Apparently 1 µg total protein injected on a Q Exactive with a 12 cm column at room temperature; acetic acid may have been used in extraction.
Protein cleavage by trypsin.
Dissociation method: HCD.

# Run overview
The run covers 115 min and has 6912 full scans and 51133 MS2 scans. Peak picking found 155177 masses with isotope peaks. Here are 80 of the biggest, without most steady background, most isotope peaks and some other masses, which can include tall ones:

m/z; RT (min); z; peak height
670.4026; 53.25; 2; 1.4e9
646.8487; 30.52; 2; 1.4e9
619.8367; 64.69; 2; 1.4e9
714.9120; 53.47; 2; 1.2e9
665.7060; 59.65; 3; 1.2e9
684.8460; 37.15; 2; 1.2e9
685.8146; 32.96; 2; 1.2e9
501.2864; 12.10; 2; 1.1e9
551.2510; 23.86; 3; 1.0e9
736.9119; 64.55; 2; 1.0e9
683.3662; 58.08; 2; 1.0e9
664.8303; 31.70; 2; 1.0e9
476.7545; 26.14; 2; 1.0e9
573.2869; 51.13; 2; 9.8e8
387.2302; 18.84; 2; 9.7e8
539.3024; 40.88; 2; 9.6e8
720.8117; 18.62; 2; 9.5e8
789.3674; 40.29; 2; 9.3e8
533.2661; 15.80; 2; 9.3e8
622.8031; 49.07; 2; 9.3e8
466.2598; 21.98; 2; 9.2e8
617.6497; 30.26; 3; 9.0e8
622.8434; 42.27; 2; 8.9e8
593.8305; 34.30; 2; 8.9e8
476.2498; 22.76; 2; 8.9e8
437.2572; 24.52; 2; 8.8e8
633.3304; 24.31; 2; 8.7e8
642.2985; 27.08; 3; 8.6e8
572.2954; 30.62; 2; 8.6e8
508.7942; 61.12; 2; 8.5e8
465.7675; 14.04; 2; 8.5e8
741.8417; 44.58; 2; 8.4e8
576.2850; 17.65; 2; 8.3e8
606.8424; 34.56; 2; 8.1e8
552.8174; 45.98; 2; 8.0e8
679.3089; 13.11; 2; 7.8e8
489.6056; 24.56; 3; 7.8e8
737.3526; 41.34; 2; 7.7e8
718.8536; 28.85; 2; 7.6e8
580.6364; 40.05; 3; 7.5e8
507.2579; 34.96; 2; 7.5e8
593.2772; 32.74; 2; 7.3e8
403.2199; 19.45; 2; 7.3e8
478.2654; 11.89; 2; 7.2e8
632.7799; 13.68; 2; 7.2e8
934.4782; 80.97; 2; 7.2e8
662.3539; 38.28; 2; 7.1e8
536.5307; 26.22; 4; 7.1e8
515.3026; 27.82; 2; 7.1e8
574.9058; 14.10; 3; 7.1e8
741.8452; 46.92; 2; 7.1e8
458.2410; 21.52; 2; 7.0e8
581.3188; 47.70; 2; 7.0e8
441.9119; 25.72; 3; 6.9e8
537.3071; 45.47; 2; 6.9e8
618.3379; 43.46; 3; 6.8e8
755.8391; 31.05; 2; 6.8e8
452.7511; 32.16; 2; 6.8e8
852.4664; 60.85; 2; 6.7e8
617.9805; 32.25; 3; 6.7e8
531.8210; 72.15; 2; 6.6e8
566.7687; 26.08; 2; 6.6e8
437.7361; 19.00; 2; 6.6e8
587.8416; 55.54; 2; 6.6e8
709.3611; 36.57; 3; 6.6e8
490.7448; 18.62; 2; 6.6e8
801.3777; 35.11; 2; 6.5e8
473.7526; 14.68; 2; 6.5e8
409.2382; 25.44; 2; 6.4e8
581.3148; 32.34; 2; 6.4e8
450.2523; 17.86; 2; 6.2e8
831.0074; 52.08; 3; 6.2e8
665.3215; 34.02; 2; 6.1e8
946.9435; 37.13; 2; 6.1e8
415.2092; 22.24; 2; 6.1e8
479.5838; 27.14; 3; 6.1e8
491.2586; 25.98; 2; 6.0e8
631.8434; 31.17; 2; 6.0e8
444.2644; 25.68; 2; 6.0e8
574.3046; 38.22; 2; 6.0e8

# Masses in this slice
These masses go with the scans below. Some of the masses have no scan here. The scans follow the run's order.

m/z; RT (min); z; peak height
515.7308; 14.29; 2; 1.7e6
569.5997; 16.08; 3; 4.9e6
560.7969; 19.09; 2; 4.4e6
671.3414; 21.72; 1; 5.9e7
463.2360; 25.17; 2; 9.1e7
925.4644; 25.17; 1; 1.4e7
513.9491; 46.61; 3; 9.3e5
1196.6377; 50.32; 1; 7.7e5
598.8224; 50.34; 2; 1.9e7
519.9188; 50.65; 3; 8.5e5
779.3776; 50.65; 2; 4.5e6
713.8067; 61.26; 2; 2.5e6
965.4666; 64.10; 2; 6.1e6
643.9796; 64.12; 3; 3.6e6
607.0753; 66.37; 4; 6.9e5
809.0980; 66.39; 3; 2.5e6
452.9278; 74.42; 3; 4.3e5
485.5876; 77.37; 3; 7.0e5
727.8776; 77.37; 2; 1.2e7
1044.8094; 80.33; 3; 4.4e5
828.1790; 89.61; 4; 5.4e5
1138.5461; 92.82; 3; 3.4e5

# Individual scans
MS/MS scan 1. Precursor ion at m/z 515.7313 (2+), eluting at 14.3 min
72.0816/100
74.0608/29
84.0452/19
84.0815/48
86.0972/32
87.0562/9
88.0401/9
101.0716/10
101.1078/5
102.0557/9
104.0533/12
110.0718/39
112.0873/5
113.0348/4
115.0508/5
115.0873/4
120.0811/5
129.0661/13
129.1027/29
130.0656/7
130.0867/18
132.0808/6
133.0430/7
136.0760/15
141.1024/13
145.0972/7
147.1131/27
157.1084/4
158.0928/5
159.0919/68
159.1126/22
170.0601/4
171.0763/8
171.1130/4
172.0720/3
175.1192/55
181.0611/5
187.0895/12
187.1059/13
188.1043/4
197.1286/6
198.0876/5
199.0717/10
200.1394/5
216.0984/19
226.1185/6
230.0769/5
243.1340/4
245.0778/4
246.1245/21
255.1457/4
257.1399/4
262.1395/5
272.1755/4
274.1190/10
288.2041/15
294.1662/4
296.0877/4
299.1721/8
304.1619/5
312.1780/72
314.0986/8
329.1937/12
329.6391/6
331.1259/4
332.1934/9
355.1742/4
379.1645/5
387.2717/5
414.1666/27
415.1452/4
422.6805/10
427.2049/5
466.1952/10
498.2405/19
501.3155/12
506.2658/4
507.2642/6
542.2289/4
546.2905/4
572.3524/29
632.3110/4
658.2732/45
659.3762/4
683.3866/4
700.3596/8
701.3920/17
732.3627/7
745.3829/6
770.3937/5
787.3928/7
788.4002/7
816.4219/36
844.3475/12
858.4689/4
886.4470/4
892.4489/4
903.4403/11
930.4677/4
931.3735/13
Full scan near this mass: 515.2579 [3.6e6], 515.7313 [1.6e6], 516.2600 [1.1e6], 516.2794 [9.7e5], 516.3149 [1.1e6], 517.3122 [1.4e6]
Assigned peaks:
| m/z | ion |
|---|---|
| 175.1192 | y1 |
| 312.1780 | y2 |
| 427.2049 | y3 |
| 498.2405 | y4 |
| 658.2732 | y5 |
| 329.6391 | y5(2+) |
| 844.3475 | y6 |
| 422.6805 | y6(2+) |
| 931.3735 | y7 |
| 466.1952 | y7(2+) |
| 187.1059 | b2 |
| 157.1084 | y1-18 |
| 158.0928 | y1-17 |
| 294.1662 | y2-18 |
| 414.1666 | y6-17(2+) |
| 355.1742 | b3-18 |
| 159.1126 | a2 |
| 246.1245 | int. SW-28 |
| 274.1190 | int. SW |
| 72.0816 | imm(V) |
| 88.0401 | imm(D) |
| 110.0718 | imm(H) |
| 112.0873 | imm(R-17) |
| 133.0430 | imm(C(cam)) |
| 159.0919 | imm(W) |
Possible peptides: {"VSWC[Carbamidomethyl]ADHR": "very high, 99%"}

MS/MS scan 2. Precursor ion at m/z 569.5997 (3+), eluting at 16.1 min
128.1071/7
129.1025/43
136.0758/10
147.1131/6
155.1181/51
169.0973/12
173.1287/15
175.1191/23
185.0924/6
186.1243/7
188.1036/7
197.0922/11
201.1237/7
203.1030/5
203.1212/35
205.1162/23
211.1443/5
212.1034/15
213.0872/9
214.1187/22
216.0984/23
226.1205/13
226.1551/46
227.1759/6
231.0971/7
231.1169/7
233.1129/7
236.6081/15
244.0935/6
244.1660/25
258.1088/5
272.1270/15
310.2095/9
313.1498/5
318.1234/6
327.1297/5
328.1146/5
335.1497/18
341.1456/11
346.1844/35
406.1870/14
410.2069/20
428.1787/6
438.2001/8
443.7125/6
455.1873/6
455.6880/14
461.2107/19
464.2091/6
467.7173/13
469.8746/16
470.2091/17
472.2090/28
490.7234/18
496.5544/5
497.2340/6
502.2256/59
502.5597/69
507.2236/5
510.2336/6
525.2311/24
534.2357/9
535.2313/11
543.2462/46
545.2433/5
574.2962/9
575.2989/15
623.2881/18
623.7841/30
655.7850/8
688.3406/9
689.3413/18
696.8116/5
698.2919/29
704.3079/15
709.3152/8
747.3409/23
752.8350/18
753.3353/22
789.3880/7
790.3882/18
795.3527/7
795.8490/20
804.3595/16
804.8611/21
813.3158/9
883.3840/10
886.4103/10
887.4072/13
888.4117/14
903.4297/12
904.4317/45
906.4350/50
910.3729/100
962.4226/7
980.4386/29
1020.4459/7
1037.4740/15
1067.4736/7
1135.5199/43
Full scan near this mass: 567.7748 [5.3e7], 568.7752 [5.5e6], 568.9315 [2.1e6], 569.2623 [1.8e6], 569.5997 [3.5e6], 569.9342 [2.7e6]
Assigned peaks:
| m/z | ion |
|---|---|
| 175.1191 | y1 |
| 335.1497 | y2 |
| 406.1870 | y3 |
| 535.2313 | y4 |
| 698.2919 | y5 |
| 813.3158 | y6 |
| 910.3729 | y7 |
| 455.6880 | y7(2+) |
| 1135.5199 | y9 |
| 696.8116 | y11(2+) |
| 747.3409 | y12(2+) |
| 804.3595 | y13(2+) |
| 214.1187 | b2 |
| 318.1234 | y2-17 |
| 623.2881 | y10-18(2+) |
| 623.7841 | y10-17(2+) |
| 795.3527 | y13-18(2+) |
| 795.8490 | y13-17(2+) |
| 197.0922 | b2-17 |
| 186.1243 | a2 |
| 136.0758 | imm(Y) |
| 804.8611 | y13(2+) isotope |
Possible peptides: {"VNTEQPKPDYEAC[Carbamidomethyl]R": "very high, 99%"}

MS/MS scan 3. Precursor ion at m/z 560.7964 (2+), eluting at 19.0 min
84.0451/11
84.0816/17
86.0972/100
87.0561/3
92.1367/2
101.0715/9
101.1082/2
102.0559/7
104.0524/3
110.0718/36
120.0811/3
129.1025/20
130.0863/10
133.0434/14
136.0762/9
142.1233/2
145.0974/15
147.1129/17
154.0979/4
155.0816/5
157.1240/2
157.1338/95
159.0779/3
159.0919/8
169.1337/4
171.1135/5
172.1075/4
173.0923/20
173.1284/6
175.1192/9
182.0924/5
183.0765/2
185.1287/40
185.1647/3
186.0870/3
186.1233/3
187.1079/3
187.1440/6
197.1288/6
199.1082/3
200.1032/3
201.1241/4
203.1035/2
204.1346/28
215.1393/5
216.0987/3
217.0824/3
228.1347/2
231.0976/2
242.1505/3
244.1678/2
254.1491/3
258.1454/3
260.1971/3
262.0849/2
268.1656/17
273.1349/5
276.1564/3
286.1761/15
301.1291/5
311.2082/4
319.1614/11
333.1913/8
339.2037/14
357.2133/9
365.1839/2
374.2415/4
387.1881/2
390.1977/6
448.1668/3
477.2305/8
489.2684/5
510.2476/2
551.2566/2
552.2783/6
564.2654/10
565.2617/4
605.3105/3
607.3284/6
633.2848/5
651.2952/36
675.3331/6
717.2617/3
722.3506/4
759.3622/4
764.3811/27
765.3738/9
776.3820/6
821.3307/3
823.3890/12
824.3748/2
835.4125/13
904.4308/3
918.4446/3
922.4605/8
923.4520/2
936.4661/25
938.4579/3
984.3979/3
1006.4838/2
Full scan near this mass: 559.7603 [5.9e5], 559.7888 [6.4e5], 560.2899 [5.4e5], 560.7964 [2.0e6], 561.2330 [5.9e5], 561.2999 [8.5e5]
Assigned peaks:
| m/z | ion |
|---|---|
| 147.1129 | y1 |
| 204.1346 | y2 |
| 319.1614 | y3 |
| 390.1977 | y4 |
| 477.2305 | y5 |
| 564.2654 | y6 |
| 651.2952 | y7 |
| 764.3811 | y8 |
| 835.4125 | y9 |
| 936.4661 | y10 |
| 185.1287 | b2 |
| 286.1761 | b3 |
| 357.2133 | b4 |
| 129.1025 | y1-18 |
| 130.0863 | y1-17 |
| 186.1233 | y2-18 |
| 187.1079 | y2-17 |
| 633.2848 | y7-18 |
| 268.1656 | b3-18 |
| 339.2037 | b4-18 |
| 157.1338 | a2 |
| 552.2783 | p-17(2+) |
| 145.0974 | int. TA-28 |
| 155.0816 | int. TA-18 |
| 159.0779 | int. SA |
| 173.0923 | int. TA |
| 173.1284 | int. LS-28 |
| 187.1440 | int. IT-28 |
| 197.1288 | int. IT-18 |
| 201.1241 | int. LS |
| 215.1393 | int. IT |
| 84.0816 | imm(K-17) |
| 86.0972 | imm(L/I) |
| 101.1082 | imm(K) |
Possible peptides: {"AITALSSSADGK": "very high, 99%"}

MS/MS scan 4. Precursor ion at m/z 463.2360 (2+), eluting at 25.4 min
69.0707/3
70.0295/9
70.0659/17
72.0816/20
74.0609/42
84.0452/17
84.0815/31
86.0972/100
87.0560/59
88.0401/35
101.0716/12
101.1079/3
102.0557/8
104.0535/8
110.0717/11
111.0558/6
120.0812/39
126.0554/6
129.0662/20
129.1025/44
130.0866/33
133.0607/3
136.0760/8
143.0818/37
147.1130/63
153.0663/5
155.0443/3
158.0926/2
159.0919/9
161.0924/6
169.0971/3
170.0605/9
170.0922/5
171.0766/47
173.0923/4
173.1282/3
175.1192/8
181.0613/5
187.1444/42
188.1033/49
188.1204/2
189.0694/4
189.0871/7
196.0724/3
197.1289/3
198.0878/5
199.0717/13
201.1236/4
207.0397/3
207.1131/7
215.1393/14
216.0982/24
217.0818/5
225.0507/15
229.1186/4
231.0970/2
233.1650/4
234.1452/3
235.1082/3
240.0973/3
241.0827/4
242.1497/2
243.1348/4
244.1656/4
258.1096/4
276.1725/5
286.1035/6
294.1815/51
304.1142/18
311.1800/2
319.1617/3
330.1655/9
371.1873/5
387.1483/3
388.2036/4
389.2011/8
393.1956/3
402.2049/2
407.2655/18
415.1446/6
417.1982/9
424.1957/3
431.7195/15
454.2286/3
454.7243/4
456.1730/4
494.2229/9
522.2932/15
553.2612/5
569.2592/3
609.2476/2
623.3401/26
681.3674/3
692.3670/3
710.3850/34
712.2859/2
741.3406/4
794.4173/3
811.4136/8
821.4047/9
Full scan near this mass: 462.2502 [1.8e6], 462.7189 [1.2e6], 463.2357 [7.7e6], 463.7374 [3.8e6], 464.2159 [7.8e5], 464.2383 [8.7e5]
Assigned peaks:
| m/z | ion |
|---|---|
| 147.1130 | y1 |
| 294.1815 | y2 |
| 407.2655 | y3 |
| 522.2932 | y4 |
| 623.3401 | y5 |
| 811.4136 | y7 |
| 216.0982 | b2 |
| 129.1025 | y1-18 |
| 130.0866 | y1-17 |
| 276.1725 | y2-18 |
| 692.3670 | y6-18 |
| 198.0878 | b2-18 |
| 199.0717 | b2-17 |
| 286.1035 | b3-17 |
| 387.1483 | b4-17 |
| 87.0560 | a1 |
| 188.1033 | a2 |
| 454.2286 | p-18(2+) |
| 454.7243 | p-17(2+) |
| 161.0924 | int. TS-28 |
| 171.0766 | int. TS-18 |
| 189.0871 | int. TS |
| 201.1236 | int. DL-28 |
| 217.0818 | int. TD |
| 229.1186 | int. DL |
| 304.1142 | int. STD |
| 330.1655 | int. TDL |
| 417.1982 | int. STDL |
| 74.0609 | imm(T) |
| 84.0815 | imm(K-17) |
| 86.0972 | imm(L/I) |
| 88.0401 | imm(D) |
| 101.1079 | imm(K) |
| 120.0812 | imm(F) |
Possible peptides: {"NTSTDLFK": "high, 95%"}

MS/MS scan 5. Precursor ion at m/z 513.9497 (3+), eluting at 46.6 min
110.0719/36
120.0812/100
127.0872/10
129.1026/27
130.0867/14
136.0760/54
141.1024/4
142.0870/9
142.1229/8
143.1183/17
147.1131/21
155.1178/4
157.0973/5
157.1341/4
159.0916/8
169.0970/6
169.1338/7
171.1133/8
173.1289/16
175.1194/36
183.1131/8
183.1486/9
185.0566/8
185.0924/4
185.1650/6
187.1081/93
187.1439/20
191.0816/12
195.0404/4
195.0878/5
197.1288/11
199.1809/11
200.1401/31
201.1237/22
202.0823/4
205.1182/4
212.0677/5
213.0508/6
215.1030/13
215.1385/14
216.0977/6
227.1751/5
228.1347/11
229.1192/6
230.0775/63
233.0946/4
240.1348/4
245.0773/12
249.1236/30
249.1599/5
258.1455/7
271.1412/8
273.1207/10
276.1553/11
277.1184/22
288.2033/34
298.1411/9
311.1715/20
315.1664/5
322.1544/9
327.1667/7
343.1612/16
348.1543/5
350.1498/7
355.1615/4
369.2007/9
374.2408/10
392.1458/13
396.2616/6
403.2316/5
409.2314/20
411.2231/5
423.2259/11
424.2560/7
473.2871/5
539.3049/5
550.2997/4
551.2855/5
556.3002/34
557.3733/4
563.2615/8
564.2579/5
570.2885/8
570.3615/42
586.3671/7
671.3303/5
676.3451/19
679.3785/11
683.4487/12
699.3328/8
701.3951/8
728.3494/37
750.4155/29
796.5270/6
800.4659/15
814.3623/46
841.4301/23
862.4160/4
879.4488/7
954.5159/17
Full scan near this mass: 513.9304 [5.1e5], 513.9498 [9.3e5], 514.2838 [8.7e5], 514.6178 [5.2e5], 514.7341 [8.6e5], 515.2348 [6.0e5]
Assigned peaks:
| m/z | ion |
|---|---|
| 175.1194 | y1 |
| 409.2314 | y3 |
| 205.1182 | y3(2+) |
| 556.3002 | y4 |
| 671.3303 | y5 |
| 728.3494 | y6 |
| 841.4301 | y7 |
| 954.5159 | y8 |
| 215.1385 | b2 |
| 197.1288 | b2-18 |
| 187.1439 | a2 |
| 271.1412 | int. NGV |
| 273.1207 | int. TNG |
| 110.0719 | imm(H) |
| 120.0812 | imm(F) |
Possible peptides: {"ITTNGVLLGDFPHR": "very high, 99%"}

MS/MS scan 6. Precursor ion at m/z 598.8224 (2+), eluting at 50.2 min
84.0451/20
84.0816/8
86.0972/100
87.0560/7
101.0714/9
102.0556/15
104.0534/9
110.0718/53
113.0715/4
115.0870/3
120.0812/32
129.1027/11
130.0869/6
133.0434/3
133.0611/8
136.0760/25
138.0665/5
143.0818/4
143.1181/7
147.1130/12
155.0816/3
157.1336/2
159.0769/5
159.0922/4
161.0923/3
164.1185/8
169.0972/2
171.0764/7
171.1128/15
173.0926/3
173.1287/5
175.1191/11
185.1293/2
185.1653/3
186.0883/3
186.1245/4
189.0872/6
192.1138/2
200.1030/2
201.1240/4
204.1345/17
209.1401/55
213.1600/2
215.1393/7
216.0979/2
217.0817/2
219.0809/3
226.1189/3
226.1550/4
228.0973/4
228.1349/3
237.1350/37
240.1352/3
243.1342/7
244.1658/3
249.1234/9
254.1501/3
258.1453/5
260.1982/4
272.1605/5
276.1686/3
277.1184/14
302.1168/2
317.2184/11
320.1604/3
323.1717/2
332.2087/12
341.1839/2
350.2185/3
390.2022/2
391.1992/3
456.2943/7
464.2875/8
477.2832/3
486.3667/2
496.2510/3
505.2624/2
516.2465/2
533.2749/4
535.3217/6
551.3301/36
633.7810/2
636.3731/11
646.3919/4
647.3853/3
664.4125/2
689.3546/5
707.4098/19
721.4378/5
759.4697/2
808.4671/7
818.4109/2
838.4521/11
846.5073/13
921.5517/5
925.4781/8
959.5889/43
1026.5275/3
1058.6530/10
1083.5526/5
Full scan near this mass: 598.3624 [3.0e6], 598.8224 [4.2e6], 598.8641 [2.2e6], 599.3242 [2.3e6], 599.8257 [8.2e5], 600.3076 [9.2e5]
Assigned peaks:
| m/z | ion |
|---|---|
| 147.1130 | y1 |
| 204.1345 | y2 |
| 317.2184 | y3 |
| 464.2875 | y4 |
| 535.3217 | y5 |
| 636.3731 | y6 |
| 707.4098 | y7 |
| 838.4521 | y8 |
| 925.4781 | y9 |
| 1026.5275 | y10 |
| 1083.5526 | y11 |
| 171.1128 | b2 |
| 272.1605 | b3 |
| 129.1027 | y1-18 |
| 130.0869 | y1-17 |
| 186.1245 | y2-18 |
| 533.2749 | y11-18(2+) |
| 254.1501 | b3-18 |
| 341.1839 | b4-18 |
| 143.1181 | a2 |
| 244.1658 | a3 |
| 320.1604 | int. TAF |
| 391.1992 | int. ATAF |
| 84.0816 | imm(K-17) |
| 86.0972 | imm(L/I) |
| 104.0534 | imm(M) |
| 120.0812 | imm(F) |
Possible peptides: {"LGTSMATAFLGK": "very high, 99%"}
Likely co-fragmented peptide: HVLSLSGLLTR [z=2] - y1 175.1191, b2 237.1350, y2 276.1686, b3 350.2185, y6 646.3919, y7 759.4697, y8 846.5073, y9 959.5889, y10 1058.6530

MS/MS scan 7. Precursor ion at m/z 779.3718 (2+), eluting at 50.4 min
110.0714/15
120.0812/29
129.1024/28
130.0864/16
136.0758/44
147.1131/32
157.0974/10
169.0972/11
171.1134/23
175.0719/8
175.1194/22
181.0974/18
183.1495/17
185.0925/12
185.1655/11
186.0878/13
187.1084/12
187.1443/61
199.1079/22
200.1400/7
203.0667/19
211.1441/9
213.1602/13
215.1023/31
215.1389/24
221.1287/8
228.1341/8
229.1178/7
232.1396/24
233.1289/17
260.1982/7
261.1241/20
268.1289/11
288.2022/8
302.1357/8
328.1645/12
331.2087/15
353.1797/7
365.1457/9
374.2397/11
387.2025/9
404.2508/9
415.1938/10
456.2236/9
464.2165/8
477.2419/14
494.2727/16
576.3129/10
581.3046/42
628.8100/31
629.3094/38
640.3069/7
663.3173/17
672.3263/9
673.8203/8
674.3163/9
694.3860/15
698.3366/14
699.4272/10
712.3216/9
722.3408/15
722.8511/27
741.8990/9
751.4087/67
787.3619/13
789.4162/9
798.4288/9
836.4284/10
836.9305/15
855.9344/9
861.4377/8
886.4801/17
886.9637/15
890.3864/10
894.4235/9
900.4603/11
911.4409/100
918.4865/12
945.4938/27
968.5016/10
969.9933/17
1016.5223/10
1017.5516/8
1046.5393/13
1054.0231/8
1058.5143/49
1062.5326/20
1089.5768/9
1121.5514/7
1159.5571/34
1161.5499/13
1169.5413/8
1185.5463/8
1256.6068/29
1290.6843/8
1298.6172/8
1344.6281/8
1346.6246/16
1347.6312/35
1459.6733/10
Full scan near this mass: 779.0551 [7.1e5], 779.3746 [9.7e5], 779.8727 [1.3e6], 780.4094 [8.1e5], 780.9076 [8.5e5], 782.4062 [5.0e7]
Assigned peaks:
| m/z | ion |
|---|---|
| 175.1194 | y1 |
| 232.1396 | y2 |
| 331.2087 | y3 |
| 494.2727 | y4 |
| 581.3046 | y5 |
| 694.3860 | y6 |
| 751.4087 | y7 |
| 911.4409 | y8 |
| 456.2236 | y8(2+) |
| 1058.5143 | y9 |
| 1159.5571 | y10 |
| 1256.6068 | y11 |
| 628.8100 | y11(2+) |
| 672.3263 | y12(2+) |
| 215.1023 | b2 |
| 302.1357 | b3 |
| 477.2419 | y4-17 |
| 894.4235 | y8-17 |
| 663.3173 | y12-18(2+) |
| 187.1084 | a2 |
| 120.0812 | imm(F) |
| 136.0758 | imm(Y) |
| 629.3094 | y11(2+) isotope |
Possible peptides: {"VDSPTFC[Carbamidomethyl]GLSYVGR": "very high, 99%"}

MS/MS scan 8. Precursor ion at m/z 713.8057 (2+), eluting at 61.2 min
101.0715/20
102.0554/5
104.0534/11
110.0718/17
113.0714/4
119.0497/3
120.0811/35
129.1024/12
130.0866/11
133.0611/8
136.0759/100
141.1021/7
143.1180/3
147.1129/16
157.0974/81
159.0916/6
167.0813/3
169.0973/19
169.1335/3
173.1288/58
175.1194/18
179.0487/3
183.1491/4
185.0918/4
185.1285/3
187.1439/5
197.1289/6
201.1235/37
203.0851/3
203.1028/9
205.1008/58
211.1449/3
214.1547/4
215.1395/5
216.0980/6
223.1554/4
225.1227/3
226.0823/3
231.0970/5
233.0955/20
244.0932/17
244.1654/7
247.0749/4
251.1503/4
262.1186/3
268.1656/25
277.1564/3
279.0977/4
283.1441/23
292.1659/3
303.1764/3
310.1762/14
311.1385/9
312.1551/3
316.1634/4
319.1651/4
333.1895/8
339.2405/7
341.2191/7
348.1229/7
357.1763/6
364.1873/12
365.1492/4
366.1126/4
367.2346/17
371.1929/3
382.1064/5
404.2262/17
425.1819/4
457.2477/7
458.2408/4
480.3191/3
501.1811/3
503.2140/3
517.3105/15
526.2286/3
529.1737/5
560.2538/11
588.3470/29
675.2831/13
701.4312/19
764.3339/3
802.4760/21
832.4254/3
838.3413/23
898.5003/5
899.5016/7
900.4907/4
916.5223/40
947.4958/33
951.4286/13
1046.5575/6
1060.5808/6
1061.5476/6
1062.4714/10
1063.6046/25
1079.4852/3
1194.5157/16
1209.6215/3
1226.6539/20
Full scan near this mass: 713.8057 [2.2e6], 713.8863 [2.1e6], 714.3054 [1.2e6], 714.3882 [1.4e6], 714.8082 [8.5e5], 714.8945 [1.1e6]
Assigned peaks:
| m/z | ion |
|---|---|
| 147.1129 | y1 |
| 310.1762 | y2 |
| 457.2477 | y3 |
| 560.2538 | y4 |
| 675.2831 | y5 |
| 838.3413 | y6 |
| 951.4286 | y7 |
| 1079.4852 | y8 |
| 1194.5157 | y9 |
| 233.0955 | b2 |
| 348.1229 | b3 |
| 129.1024 | y1-18 |
| 130.0866 | y1-17 |
| 292.1659 | y2-18 |
| 205.1008 | a2 |
| 357.1763 | int. DQL |
| 366.1126 | int. DCF |
| 382.1064 | int. YDC |
| 529.1737 | int. YDCF |
| 101.0715 | imm(Q) |
| 104.0534 | imm(M) |
| 120.0811 | imm(F) |
| 136.0759 | imm(Y) |
Possible peptides: {"TMDQLYDCFYK": "very high, 99%"}

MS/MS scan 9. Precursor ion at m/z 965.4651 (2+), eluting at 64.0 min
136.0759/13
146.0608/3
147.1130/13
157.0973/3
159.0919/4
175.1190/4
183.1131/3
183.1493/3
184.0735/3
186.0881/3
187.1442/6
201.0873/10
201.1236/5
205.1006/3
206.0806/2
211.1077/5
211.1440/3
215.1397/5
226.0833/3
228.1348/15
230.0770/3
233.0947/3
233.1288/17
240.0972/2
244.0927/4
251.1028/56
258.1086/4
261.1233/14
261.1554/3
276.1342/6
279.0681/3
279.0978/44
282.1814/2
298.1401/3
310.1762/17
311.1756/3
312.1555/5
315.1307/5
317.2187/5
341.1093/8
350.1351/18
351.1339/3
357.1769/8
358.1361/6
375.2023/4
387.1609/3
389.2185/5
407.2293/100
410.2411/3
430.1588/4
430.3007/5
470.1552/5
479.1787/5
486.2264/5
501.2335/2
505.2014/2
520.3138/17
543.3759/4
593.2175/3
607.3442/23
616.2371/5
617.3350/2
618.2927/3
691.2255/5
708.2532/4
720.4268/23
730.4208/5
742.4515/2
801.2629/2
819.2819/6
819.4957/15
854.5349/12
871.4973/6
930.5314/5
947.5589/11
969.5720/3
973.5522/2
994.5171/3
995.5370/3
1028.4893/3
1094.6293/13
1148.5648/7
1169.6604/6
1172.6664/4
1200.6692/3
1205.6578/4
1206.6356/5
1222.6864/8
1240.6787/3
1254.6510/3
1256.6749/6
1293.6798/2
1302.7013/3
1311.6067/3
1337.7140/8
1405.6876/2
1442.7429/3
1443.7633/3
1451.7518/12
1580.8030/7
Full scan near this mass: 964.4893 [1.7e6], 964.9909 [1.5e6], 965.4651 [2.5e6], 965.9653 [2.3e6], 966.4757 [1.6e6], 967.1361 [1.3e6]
Assigned peaks:
| m/z | ion |
|---|---|
| 147.1130 | y1 |
| 310.1762 | y2 |
| 407.2293 | y3 |
| 520.3138 | y4 |
| 607.3442 | y5 |
| 720.4268 | y6 |
| 819.4957 | y7 |
| 947.5589 | y8 |
| 1094.6293 | y9 |
| 1222.6864 | y10 |
| 1337.7140 | y11 |
| 1451.7518 | y12 |
| 1580.8030 | y13 |
| 279.0978 | b2 |
| 350.1351 | b3 |
| 479.1787 | b4 |
| 593.2175 | b5 |
| 708.2532 | b6 |
| 389.2185 | y3-18 |
| 930.5314 | y8-17 |
| 1205.6578 | y10-17 |
| 691.2255 | b6-17 |
| 819.2819 | b7-17 |
| 251.1028 | a2 |
| 183.1131 | int. LS-18 |
| 183.1493 | int. LP-28 |
| 201.0873 | int. AE |
| 201.1236 | int. LS |
| 211.1440 | int. LP |
| 226.0833 | int. EN-18 |
| 228.1348 | int. QV |
| 230.0770 | int. ND |
| 233.1288 | int. PY-28 |
| 244.0927 | int. EN |
| 261.1233 | int. PY |
| 276.1342 | int. QF |
| 315.1307 | int. AEN |
| 358.1361 | int. NDQ |
| 375.2023 | int. FQV |
| 430.1588 | int. AEND |
| 505.2014 | int. NDQF |
| 136.0759 | imm(Y) |
Possible peptides: {"DYAENDQFQVLSLPYK": "very high, 99%"}

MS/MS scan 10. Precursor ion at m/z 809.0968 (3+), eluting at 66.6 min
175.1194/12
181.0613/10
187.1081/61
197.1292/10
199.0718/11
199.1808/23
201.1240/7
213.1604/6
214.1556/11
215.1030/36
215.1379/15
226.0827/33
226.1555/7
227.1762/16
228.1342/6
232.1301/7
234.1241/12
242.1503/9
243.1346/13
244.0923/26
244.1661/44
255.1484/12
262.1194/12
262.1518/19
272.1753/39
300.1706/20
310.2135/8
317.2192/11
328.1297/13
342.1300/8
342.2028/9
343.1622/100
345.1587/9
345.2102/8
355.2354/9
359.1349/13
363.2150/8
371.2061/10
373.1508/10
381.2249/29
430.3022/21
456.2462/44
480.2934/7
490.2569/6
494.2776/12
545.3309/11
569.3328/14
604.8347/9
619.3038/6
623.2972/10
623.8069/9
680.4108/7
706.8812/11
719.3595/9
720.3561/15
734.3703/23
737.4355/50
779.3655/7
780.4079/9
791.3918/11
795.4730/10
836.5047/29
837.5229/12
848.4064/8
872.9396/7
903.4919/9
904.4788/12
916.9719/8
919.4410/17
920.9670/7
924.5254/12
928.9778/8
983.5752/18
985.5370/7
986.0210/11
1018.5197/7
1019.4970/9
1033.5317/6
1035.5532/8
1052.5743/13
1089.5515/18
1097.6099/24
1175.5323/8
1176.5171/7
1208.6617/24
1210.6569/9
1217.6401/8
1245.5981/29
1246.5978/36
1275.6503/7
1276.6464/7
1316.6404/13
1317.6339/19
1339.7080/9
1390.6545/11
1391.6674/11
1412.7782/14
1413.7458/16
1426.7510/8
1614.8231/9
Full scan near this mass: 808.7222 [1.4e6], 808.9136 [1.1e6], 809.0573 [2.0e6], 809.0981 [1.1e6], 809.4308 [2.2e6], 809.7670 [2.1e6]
Assigned peaks:
| m/z | ion |
|---|---|
| 244.1661 | y2 |
| 381.2249 | y3 |
| 480.2934 | y4 |
| 680.4108 | y6 |
| 737.4355 | y7 |
| 836.5047 | y8 |
| 983.5752 | y9 |
| 1097.6099 | y10 |
| 1339.7080 | y12 |
| 1426.7510 | y13 |
| 1614.8231 | y15 |
| 928.9778 | y17(2+) |
| 985.5370 | y18(2+) |
| 215.1030 | b2 |
| 343.1622 | b3 |
| 456.2462 | b4 |
| 569.3328 | b5 |
| 226.1555 | y2-18 |
| 363.2150 | y3-18 |
| 1208.6617 | y11-17 |
| 604.8347 | y11-17(2+) |
| 187.1081 | a2 |
| 355.2354 | int. QII |
Possible peptides: {"DVQIILESTSNQNFVGSIVHPK": "very high, 99%"}
Likely co-fragmented peptide: ENFSDTGNFGFGVQEHIDLGIK [z=3] - b2 244.0923, y3 317.2192, y4 430.3022, y5 545.3309, y7 795.4730, y9 1052.5743

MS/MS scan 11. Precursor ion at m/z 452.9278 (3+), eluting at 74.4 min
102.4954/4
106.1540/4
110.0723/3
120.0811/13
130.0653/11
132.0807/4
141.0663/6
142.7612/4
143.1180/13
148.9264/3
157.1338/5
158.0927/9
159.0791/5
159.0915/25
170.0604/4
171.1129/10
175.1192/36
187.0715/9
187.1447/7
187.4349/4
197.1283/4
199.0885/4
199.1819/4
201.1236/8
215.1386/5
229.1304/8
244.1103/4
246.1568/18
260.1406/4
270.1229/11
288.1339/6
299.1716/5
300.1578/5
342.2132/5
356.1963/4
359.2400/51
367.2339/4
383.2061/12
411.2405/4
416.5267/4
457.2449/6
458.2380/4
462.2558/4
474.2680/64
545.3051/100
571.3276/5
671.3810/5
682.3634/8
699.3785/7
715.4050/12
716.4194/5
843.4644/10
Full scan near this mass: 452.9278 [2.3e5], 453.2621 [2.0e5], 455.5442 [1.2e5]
Assigned peaks:
| m/z | ion |
|---|---|
| 175.1192 | y1 |
| 246.1568 | y2 |
| 359.2400 | y3 |
| 474.2680 | y4 |
| 545.3051 | y5 |
| 715.4050 | y7 |
| 843.4644 | y9 |
| 288.1339 | b2 |
| 571.3276 | b5 |
| 699.3785 | b7 |
| 158.0927 | y1-17 |
| 229.1304 | y2-17 |
| 342.2132 | y3-17 |
| 457.2449 | y4-17 |
| 270.1229 | b2-18 |
| 383.2061 | b3-18 |
| 260.1406 | a2 |
| 143.1180 | int. IG-28 |
| 171.1129 | int. IG |
| 187.0715 | int. AD |
| 187.1447 | int. TL-28 |
| 197.1283 | int. TL-18 |
| 215.1386 | int. TL |
| 299.1716 | int. IGAG |
| 300.1578 | int. LAD |
| 159.0915 | imm(W) |
Possible peptides: {"WTLIGAGLADLAR": "very high, 99%"}

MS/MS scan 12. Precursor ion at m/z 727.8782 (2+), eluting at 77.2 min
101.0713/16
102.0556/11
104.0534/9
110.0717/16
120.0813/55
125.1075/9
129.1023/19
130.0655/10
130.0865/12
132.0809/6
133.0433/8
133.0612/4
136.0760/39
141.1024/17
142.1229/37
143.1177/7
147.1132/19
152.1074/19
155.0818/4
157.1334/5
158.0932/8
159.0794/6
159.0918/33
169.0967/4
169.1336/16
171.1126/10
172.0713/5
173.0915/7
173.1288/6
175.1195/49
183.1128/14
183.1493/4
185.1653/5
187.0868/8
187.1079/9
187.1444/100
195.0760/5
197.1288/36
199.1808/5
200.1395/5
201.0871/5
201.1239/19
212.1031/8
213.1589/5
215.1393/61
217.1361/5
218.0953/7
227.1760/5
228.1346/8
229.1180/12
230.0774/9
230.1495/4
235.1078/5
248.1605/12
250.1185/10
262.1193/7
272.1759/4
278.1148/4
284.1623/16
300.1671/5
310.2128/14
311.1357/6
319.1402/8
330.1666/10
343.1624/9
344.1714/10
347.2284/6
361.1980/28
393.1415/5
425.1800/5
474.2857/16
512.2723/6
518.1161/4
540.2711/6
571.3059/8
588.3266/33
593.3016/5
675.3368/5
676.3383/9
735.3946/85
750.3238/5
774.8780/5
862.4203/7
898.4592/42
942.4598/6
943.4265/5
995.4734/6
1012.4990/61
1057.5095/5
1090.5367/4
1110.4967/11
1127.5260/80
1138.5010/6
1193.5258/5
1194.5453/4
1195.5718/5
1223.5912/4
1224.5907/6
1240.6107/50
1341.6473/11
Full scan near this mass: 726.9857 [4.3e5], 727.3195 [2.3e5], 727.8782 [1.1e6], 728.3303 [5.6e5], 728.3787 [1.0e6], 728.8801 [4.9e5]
Assigned peaks:
| m/z | ion |
|---|---|
| 175.1195 | y1 |
| 361.1980 | y2 |
| 474.2857 | y3 |
| 588.3266 | y4 |
| 735.3946 | y5 |
| 898.4592 | y6 |
| 1012.4990 | y7 |
| 1127.5260 | y8 |
| 1240.6107 | y9 |
| 1341.6473 | y10 |
| 215.1393 | b2 |
| 158.0932 | y1-17 |
| 344.1714 | y2-17 |
| 571.3059 | y4-17 |
| 995.4734 | y7-17 |
| 1110.4967 | y8-17 |
| 1223.5912 | y9-17 |
| 197.1288 | b2-18 |
| 310.2128 | b3-18 |
| 540.2711 | b5-17 |
| 187.1444 | a2 |
| 200.1395 | int. NL-28 |
| 201.1239 | int. LD-28 |
| 228.1346 | int. NL |
| 229.1180 | int. LD |
| 230.0774 | int. DN |
| 250.1185 | int. NY-28 |
| 262.1193 | int. FN |
| 278.1148 | int. NY |
| 330.1666 | int. TLD |
| 343.1624 | int. LDN |
| 393.1415 | int. DNY |
| 425.1800 | int. NYF |
| 120.0813 | imm(F) |
| 136.0760 | imm(Y) |
| 159.0918 | imm(W) |
| 1224.5907 | y9-17 isotope |
Possible peptides: {"LTLDNYFNLWR": "very high, 99%"}

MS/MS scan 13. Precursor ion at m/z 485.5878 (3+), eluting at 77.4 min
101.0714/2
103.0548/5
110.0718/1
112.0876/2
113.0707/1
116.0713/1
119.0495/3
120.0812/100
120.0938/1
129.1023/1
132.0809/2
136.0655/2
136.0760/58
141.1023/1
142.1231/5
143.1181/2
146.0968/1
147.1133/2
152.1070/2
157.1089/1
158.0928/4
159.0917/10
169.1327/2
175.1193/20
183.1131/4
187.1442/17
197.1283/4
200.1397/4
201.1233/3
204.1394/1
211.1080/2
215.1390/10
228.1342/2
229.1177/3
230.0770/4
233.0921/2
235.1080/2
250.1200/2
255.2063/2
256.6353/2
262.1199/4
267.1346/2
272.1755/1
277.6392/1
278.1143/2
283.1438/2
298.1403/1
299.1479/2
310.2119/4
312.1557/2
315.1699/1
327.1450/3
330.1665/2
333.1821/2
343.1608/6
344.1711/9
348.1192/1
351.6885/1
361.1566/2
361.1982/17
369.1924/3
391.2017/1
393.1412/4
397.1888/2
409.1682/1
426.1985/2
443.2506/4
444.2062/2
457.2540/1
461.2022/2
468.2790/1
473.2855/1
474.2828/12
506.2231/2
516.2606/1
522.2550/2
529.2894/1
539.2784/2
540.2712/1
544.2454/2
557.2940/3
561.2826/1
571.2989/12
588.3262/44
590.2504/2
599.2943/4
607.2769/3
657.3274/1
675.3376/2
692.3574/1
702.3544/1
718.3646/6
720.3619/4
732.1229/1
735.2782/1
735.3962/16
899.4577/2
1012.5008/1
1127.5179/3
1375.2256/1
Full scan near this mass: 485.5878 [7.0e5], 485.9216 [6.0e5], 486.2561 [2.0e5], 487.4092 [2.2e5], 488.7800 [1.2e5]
The same neutral mass as scan 12, in a different charge state and at about the same time. Shared peaks include that scan's b2, y1, y2, y3, y4, y5, y7 and y8.
Assigned peaks:
| m/z | ion |
|---|---|
| 175.1193 | y1 |
| 361.1982 | y2 |
| 474.2828 | y3 |
| 588.3262 | y4 |
| 735.3962 | y5 |
| 1012.5008 | y7 |
| 1127.5179 | y8 |
| 215.1390 | b2 |
| 443.2506 | b4 |
| 557.2940 | b5 |
| 720.3619 | b6 |
| 157.1089 | y1-18 |
| 158.0928 | y1-17 |
| 344.1711 | y2-17 |
| 457.2540 | y3-17 |
| 571.2989 | y4-17 |
| 718.3646 | y5-17 |
| 197.1283 | b2-18 |
| 310.2119 | b3-18 |
| 539.2784 | b5-18 |
| 540.2712 | b5-17 |
| 187.1442 | a2 |
| 692.3574 | a6 |
| 200.1397 | int. NL-28 |
| 201.1233 | int. LD-28 |
| 228.1342 | int. NL |
| 229.1177 | int. LD |
| 230.0770 | int. DN |
| 250.1200 | int. NY-28 |
| 262.1199 | int. FN |
| 278.1143 | int. NY |
| 312.1557 | int. TLD-18 |
| 330.1665 | int. TLD |
| 343.1608 | int. LDN |
| 393.1412 | int. DNY |
| 444.2062 | int. TLDN |
| 506.2231 | int. LDNY |
| 561.2826 | int. FNLW |
| 112.0876 | imm(R-17) |
| 120.0812 | imm(F) |
| 136.0760 | imm(Y) |
| 159.0917 | imm(W) |
Possible peptides: {"LTLDNYFNLWR": "very high, 99%"}

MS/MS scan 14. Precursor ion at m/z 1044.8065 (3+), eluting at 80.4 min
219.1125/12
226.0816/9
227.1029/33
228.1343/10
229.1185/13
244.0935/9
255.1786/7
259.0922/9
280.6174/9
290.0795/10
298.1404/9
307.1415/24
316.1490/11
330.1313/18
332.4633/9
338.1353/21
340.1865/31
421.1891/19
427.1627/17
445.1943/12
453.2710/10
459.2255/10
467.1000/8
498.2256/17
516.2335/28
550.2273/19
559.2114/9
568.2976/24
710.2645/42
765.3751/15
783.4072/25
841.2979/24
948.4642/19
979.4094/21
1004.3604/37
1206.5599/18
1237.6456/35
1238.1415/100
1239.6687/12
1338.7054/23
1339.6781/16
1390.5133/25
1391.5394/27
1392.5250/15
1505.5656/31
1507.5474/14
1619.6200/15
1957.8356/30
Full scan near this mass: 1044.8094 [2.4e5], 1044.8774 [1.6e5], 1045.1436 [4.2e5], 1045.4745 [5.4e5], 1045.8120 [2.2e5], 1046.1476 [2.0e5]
Assigned peaks:
| m/z | ion |
|---|---|
| 307.1415 | y2 |
| 421.1891 | y3 |
| 550.2273 | y4 |
| 710.2645 | y5 |
| 841.2979 | y6 |
| 1004.3604 | y7 |
| 1390.5133 | y11 |
| 1505.5656 | y12 |
| 1957.8356 | y16 |
| 979.4094 | y16(2+) |
| 316.1490 | b3 |
| 445.1943 | b4 |
| 516.2335 | b5 |
| 948.4642 | b9 |
| 298.1404 | b3-18 |
| 498.2256 | b5-18 |
| 330.1313 | int. EEA |
| 340.1865 | int. PEL |
| 453.2710 | int. PELL |
| 568.2976 | int. PELLD |
Possible peptides: {"SVEEALTAFVQPELLDGSNQYMC[Carbamidomethyl]ENC[Carbamidomethyl]K": "very high, 99%"}

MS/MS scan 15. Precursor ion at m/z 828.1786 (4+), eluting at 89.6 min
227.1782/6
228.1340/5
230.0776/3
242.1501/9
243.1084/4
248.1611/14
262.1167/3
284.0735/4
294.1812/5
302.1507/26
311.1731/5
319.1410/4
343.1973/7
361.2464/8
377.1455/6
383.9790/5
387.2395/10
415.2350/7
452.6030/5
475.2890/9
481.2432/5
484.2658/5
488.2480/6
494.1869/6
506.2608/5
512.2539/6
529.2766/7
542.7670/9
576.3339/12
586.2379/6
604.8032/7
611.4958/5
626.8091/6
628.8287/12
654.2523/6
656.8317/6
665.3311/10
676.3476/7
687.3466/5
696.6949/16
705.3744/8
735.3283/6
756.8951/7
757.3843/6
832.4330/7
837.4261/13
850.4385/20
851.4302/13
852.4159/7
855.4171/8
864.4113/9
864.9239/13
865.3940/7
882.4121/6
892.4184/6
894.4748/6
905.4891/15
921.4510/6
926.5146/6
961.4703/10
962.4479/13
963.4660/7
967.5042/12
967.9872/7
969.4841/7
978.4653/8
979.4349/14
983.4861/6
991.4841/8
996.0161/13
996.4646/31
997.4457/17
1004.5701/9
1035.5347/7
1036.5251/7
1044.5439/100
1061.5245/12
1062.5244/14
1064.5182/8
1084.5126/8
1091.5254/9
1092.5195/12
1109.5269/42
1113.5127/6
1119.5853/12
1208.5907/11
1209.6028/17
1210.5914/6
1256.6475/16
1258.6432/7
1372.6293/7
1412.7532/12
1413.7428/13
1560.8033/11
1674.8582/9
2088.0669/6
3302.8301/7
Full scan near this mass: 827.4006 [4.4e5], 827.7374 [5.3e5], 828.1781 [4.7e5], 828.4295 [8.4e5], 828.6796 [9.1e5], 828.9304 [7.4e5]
Assigned peaks:
| m/z | ion |
|---|---|
| 248.1611 | y2 |
| 361.2464 | y3 |
| 475.2890 | y4 |
| 576.3339 | y5 |
| 705.3744 | y6 |
| 905.4891 | y8 |
| 1004.5701 | y9 |
| 1119.5853 | y10 |
| 1256.6475 | y11 |
| 628.8287 | y11(2+) |
| 1412.7532 | y13 |
| 837.4261 | y15(2+) |
| 967.5042 | y17(2+) |
| 996.0161 | y18(2+) |
| 2088.0669 | y19 |
| 1044.5439 | y19(2+) |
| 696.6949 | y19(3+) |
| 242.1501 | b3 |
| 343.1973 | b4 |
| 506.2608 | b5 |
| 735.3283 | b7 |
| 882.4121 | b8 |
| 1109.5269 | b10 |
| 1035.5347 | y19-18(2+) |
| 488.2480 | b5-18 |
| 1091.5254 | b10-18 |
| 228.1340 | int. NI |
| 230.0776 | int. ND |
| 262.1167 | int. FN |
| 302.1507 | int. PGF |
| 319.1410 | int. NFG |
| 377.1455 | int. NDF |
| 415.2350 | int. LPGF |
| 494.1869 | int. TYND |
| 529.2766 | int. PGFIN |
| 676.3476 | int. PGFINF |
| 1092.5195 | b10-18 isotope |
Possible peptides: {"AGLTYNDFNILPGFINFGVHDVSLETNITK": "very high, 99%"}

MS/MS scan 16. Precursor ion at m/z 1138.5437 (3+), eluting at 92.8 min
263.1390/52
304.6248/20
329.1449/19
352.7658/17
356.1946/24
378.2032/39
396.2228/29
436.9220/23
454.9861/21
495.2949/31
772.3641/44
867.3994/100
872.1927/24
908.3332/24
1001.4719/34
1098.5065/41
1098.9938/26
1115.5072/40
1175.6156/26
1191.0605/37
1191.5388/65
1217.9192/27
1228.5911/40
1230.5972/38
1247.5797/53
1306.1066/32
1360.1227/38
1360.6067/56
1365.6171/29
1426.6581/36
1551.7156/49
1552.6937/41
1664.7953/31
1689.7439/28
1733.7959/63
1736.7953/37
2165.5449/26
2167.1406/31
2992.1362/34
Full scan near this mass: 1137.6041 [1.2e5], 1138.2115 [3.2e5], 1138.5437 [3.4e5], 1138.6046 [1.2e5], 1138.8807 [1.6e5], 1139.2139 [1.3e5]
Assigned peaks:
| m/z | ion |
|---|---|
| 772.3641 | y6 |
| 1115.5072 | y9 |
| 1228.5911 | y10 |
| 1551.7156 | y13 |
| 1664.7953 | y14 |
| 1098.5065 | y19(2+) |
| 1191.5388 | y20(2+) |
| 378.2032 | b3 |
| 1360.1227 | y23-18(2+) |
| 1360.6067 | y23-17(2+) |
| 1247.5797 | b22-18(2+) |
| 356.1946 | int. NIQ |
Possible peptides: {"TLYANIQNLWC[Carbamidomethyl]GAQN[Deamidated]LGEHIDVEYGEFTR picked at isotope +1": "low, 40%", "TLYANIQNLWC[Carbamidomethyl]GAQNLGEHIDVEYGEFTR picked at isotope +2": "very low, 30%", "TLYANIQNLWC[Carbamidomethyl]GAQ[Deamidated]NLGEHIDVEYGEFTR picked at isotope +1": "very low, 10%"}

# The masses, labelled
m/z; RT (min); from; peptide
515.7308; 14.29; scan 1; VSWC[Carbamidomethyl]ADHR
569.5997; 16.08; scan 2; VNTEQPKPDYEAC[Carbamidomethyl]R
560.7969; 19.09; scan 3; AITALSSSADGK
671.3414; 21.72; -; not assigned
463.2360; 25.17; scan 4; NTSTDLFK
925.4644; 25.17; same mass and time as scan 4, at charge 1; NTSTDLFK
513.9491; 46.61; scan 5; ITTNGVLLGDFPHR
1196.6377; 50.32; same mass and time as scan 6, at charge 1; LGTSMATAFLGK
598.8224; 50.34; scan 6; LGTSMATAFLGK
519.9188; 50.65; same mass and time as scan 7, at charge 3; VDSPTFC[Carbamidomethyl]GLSYVGR
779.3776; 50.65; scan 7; VDSPTFC[Carbamidomethyl]GLSYVGR
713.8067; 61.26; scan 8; TMDQLYDCFYK
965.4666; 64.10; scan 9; DYAENDQFQVLSLPYK
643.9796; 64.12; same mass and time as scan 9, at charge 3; DYAENDQFQVLSLPYK
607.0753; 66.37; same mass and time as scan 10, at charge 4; DVQIILESTSNQNFVGSIVHPK
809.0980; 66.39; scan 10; DVQIILESTSNQNFVGSIVHPK
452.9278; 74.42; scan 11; WTLIGAGLADLAR
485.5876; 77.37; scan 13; LTLDNYFNLWR
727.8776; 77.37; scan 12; LTLDNYFNLWR
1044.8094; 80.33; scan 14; SVEEALTAFVQPELLDGSNQYMC[Carbamidomethyl]ENC[Carbamidomethyl]K
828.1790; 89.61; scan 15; AGLTYNDFNILPGFINFGVHDVSLETNITK
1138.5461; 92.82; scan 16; TLYANIQNLWC[Carbamidomethyl]GAQN[Deamidated]LGEHIDVEYGEFTR picked at isotope +1 (only a guess)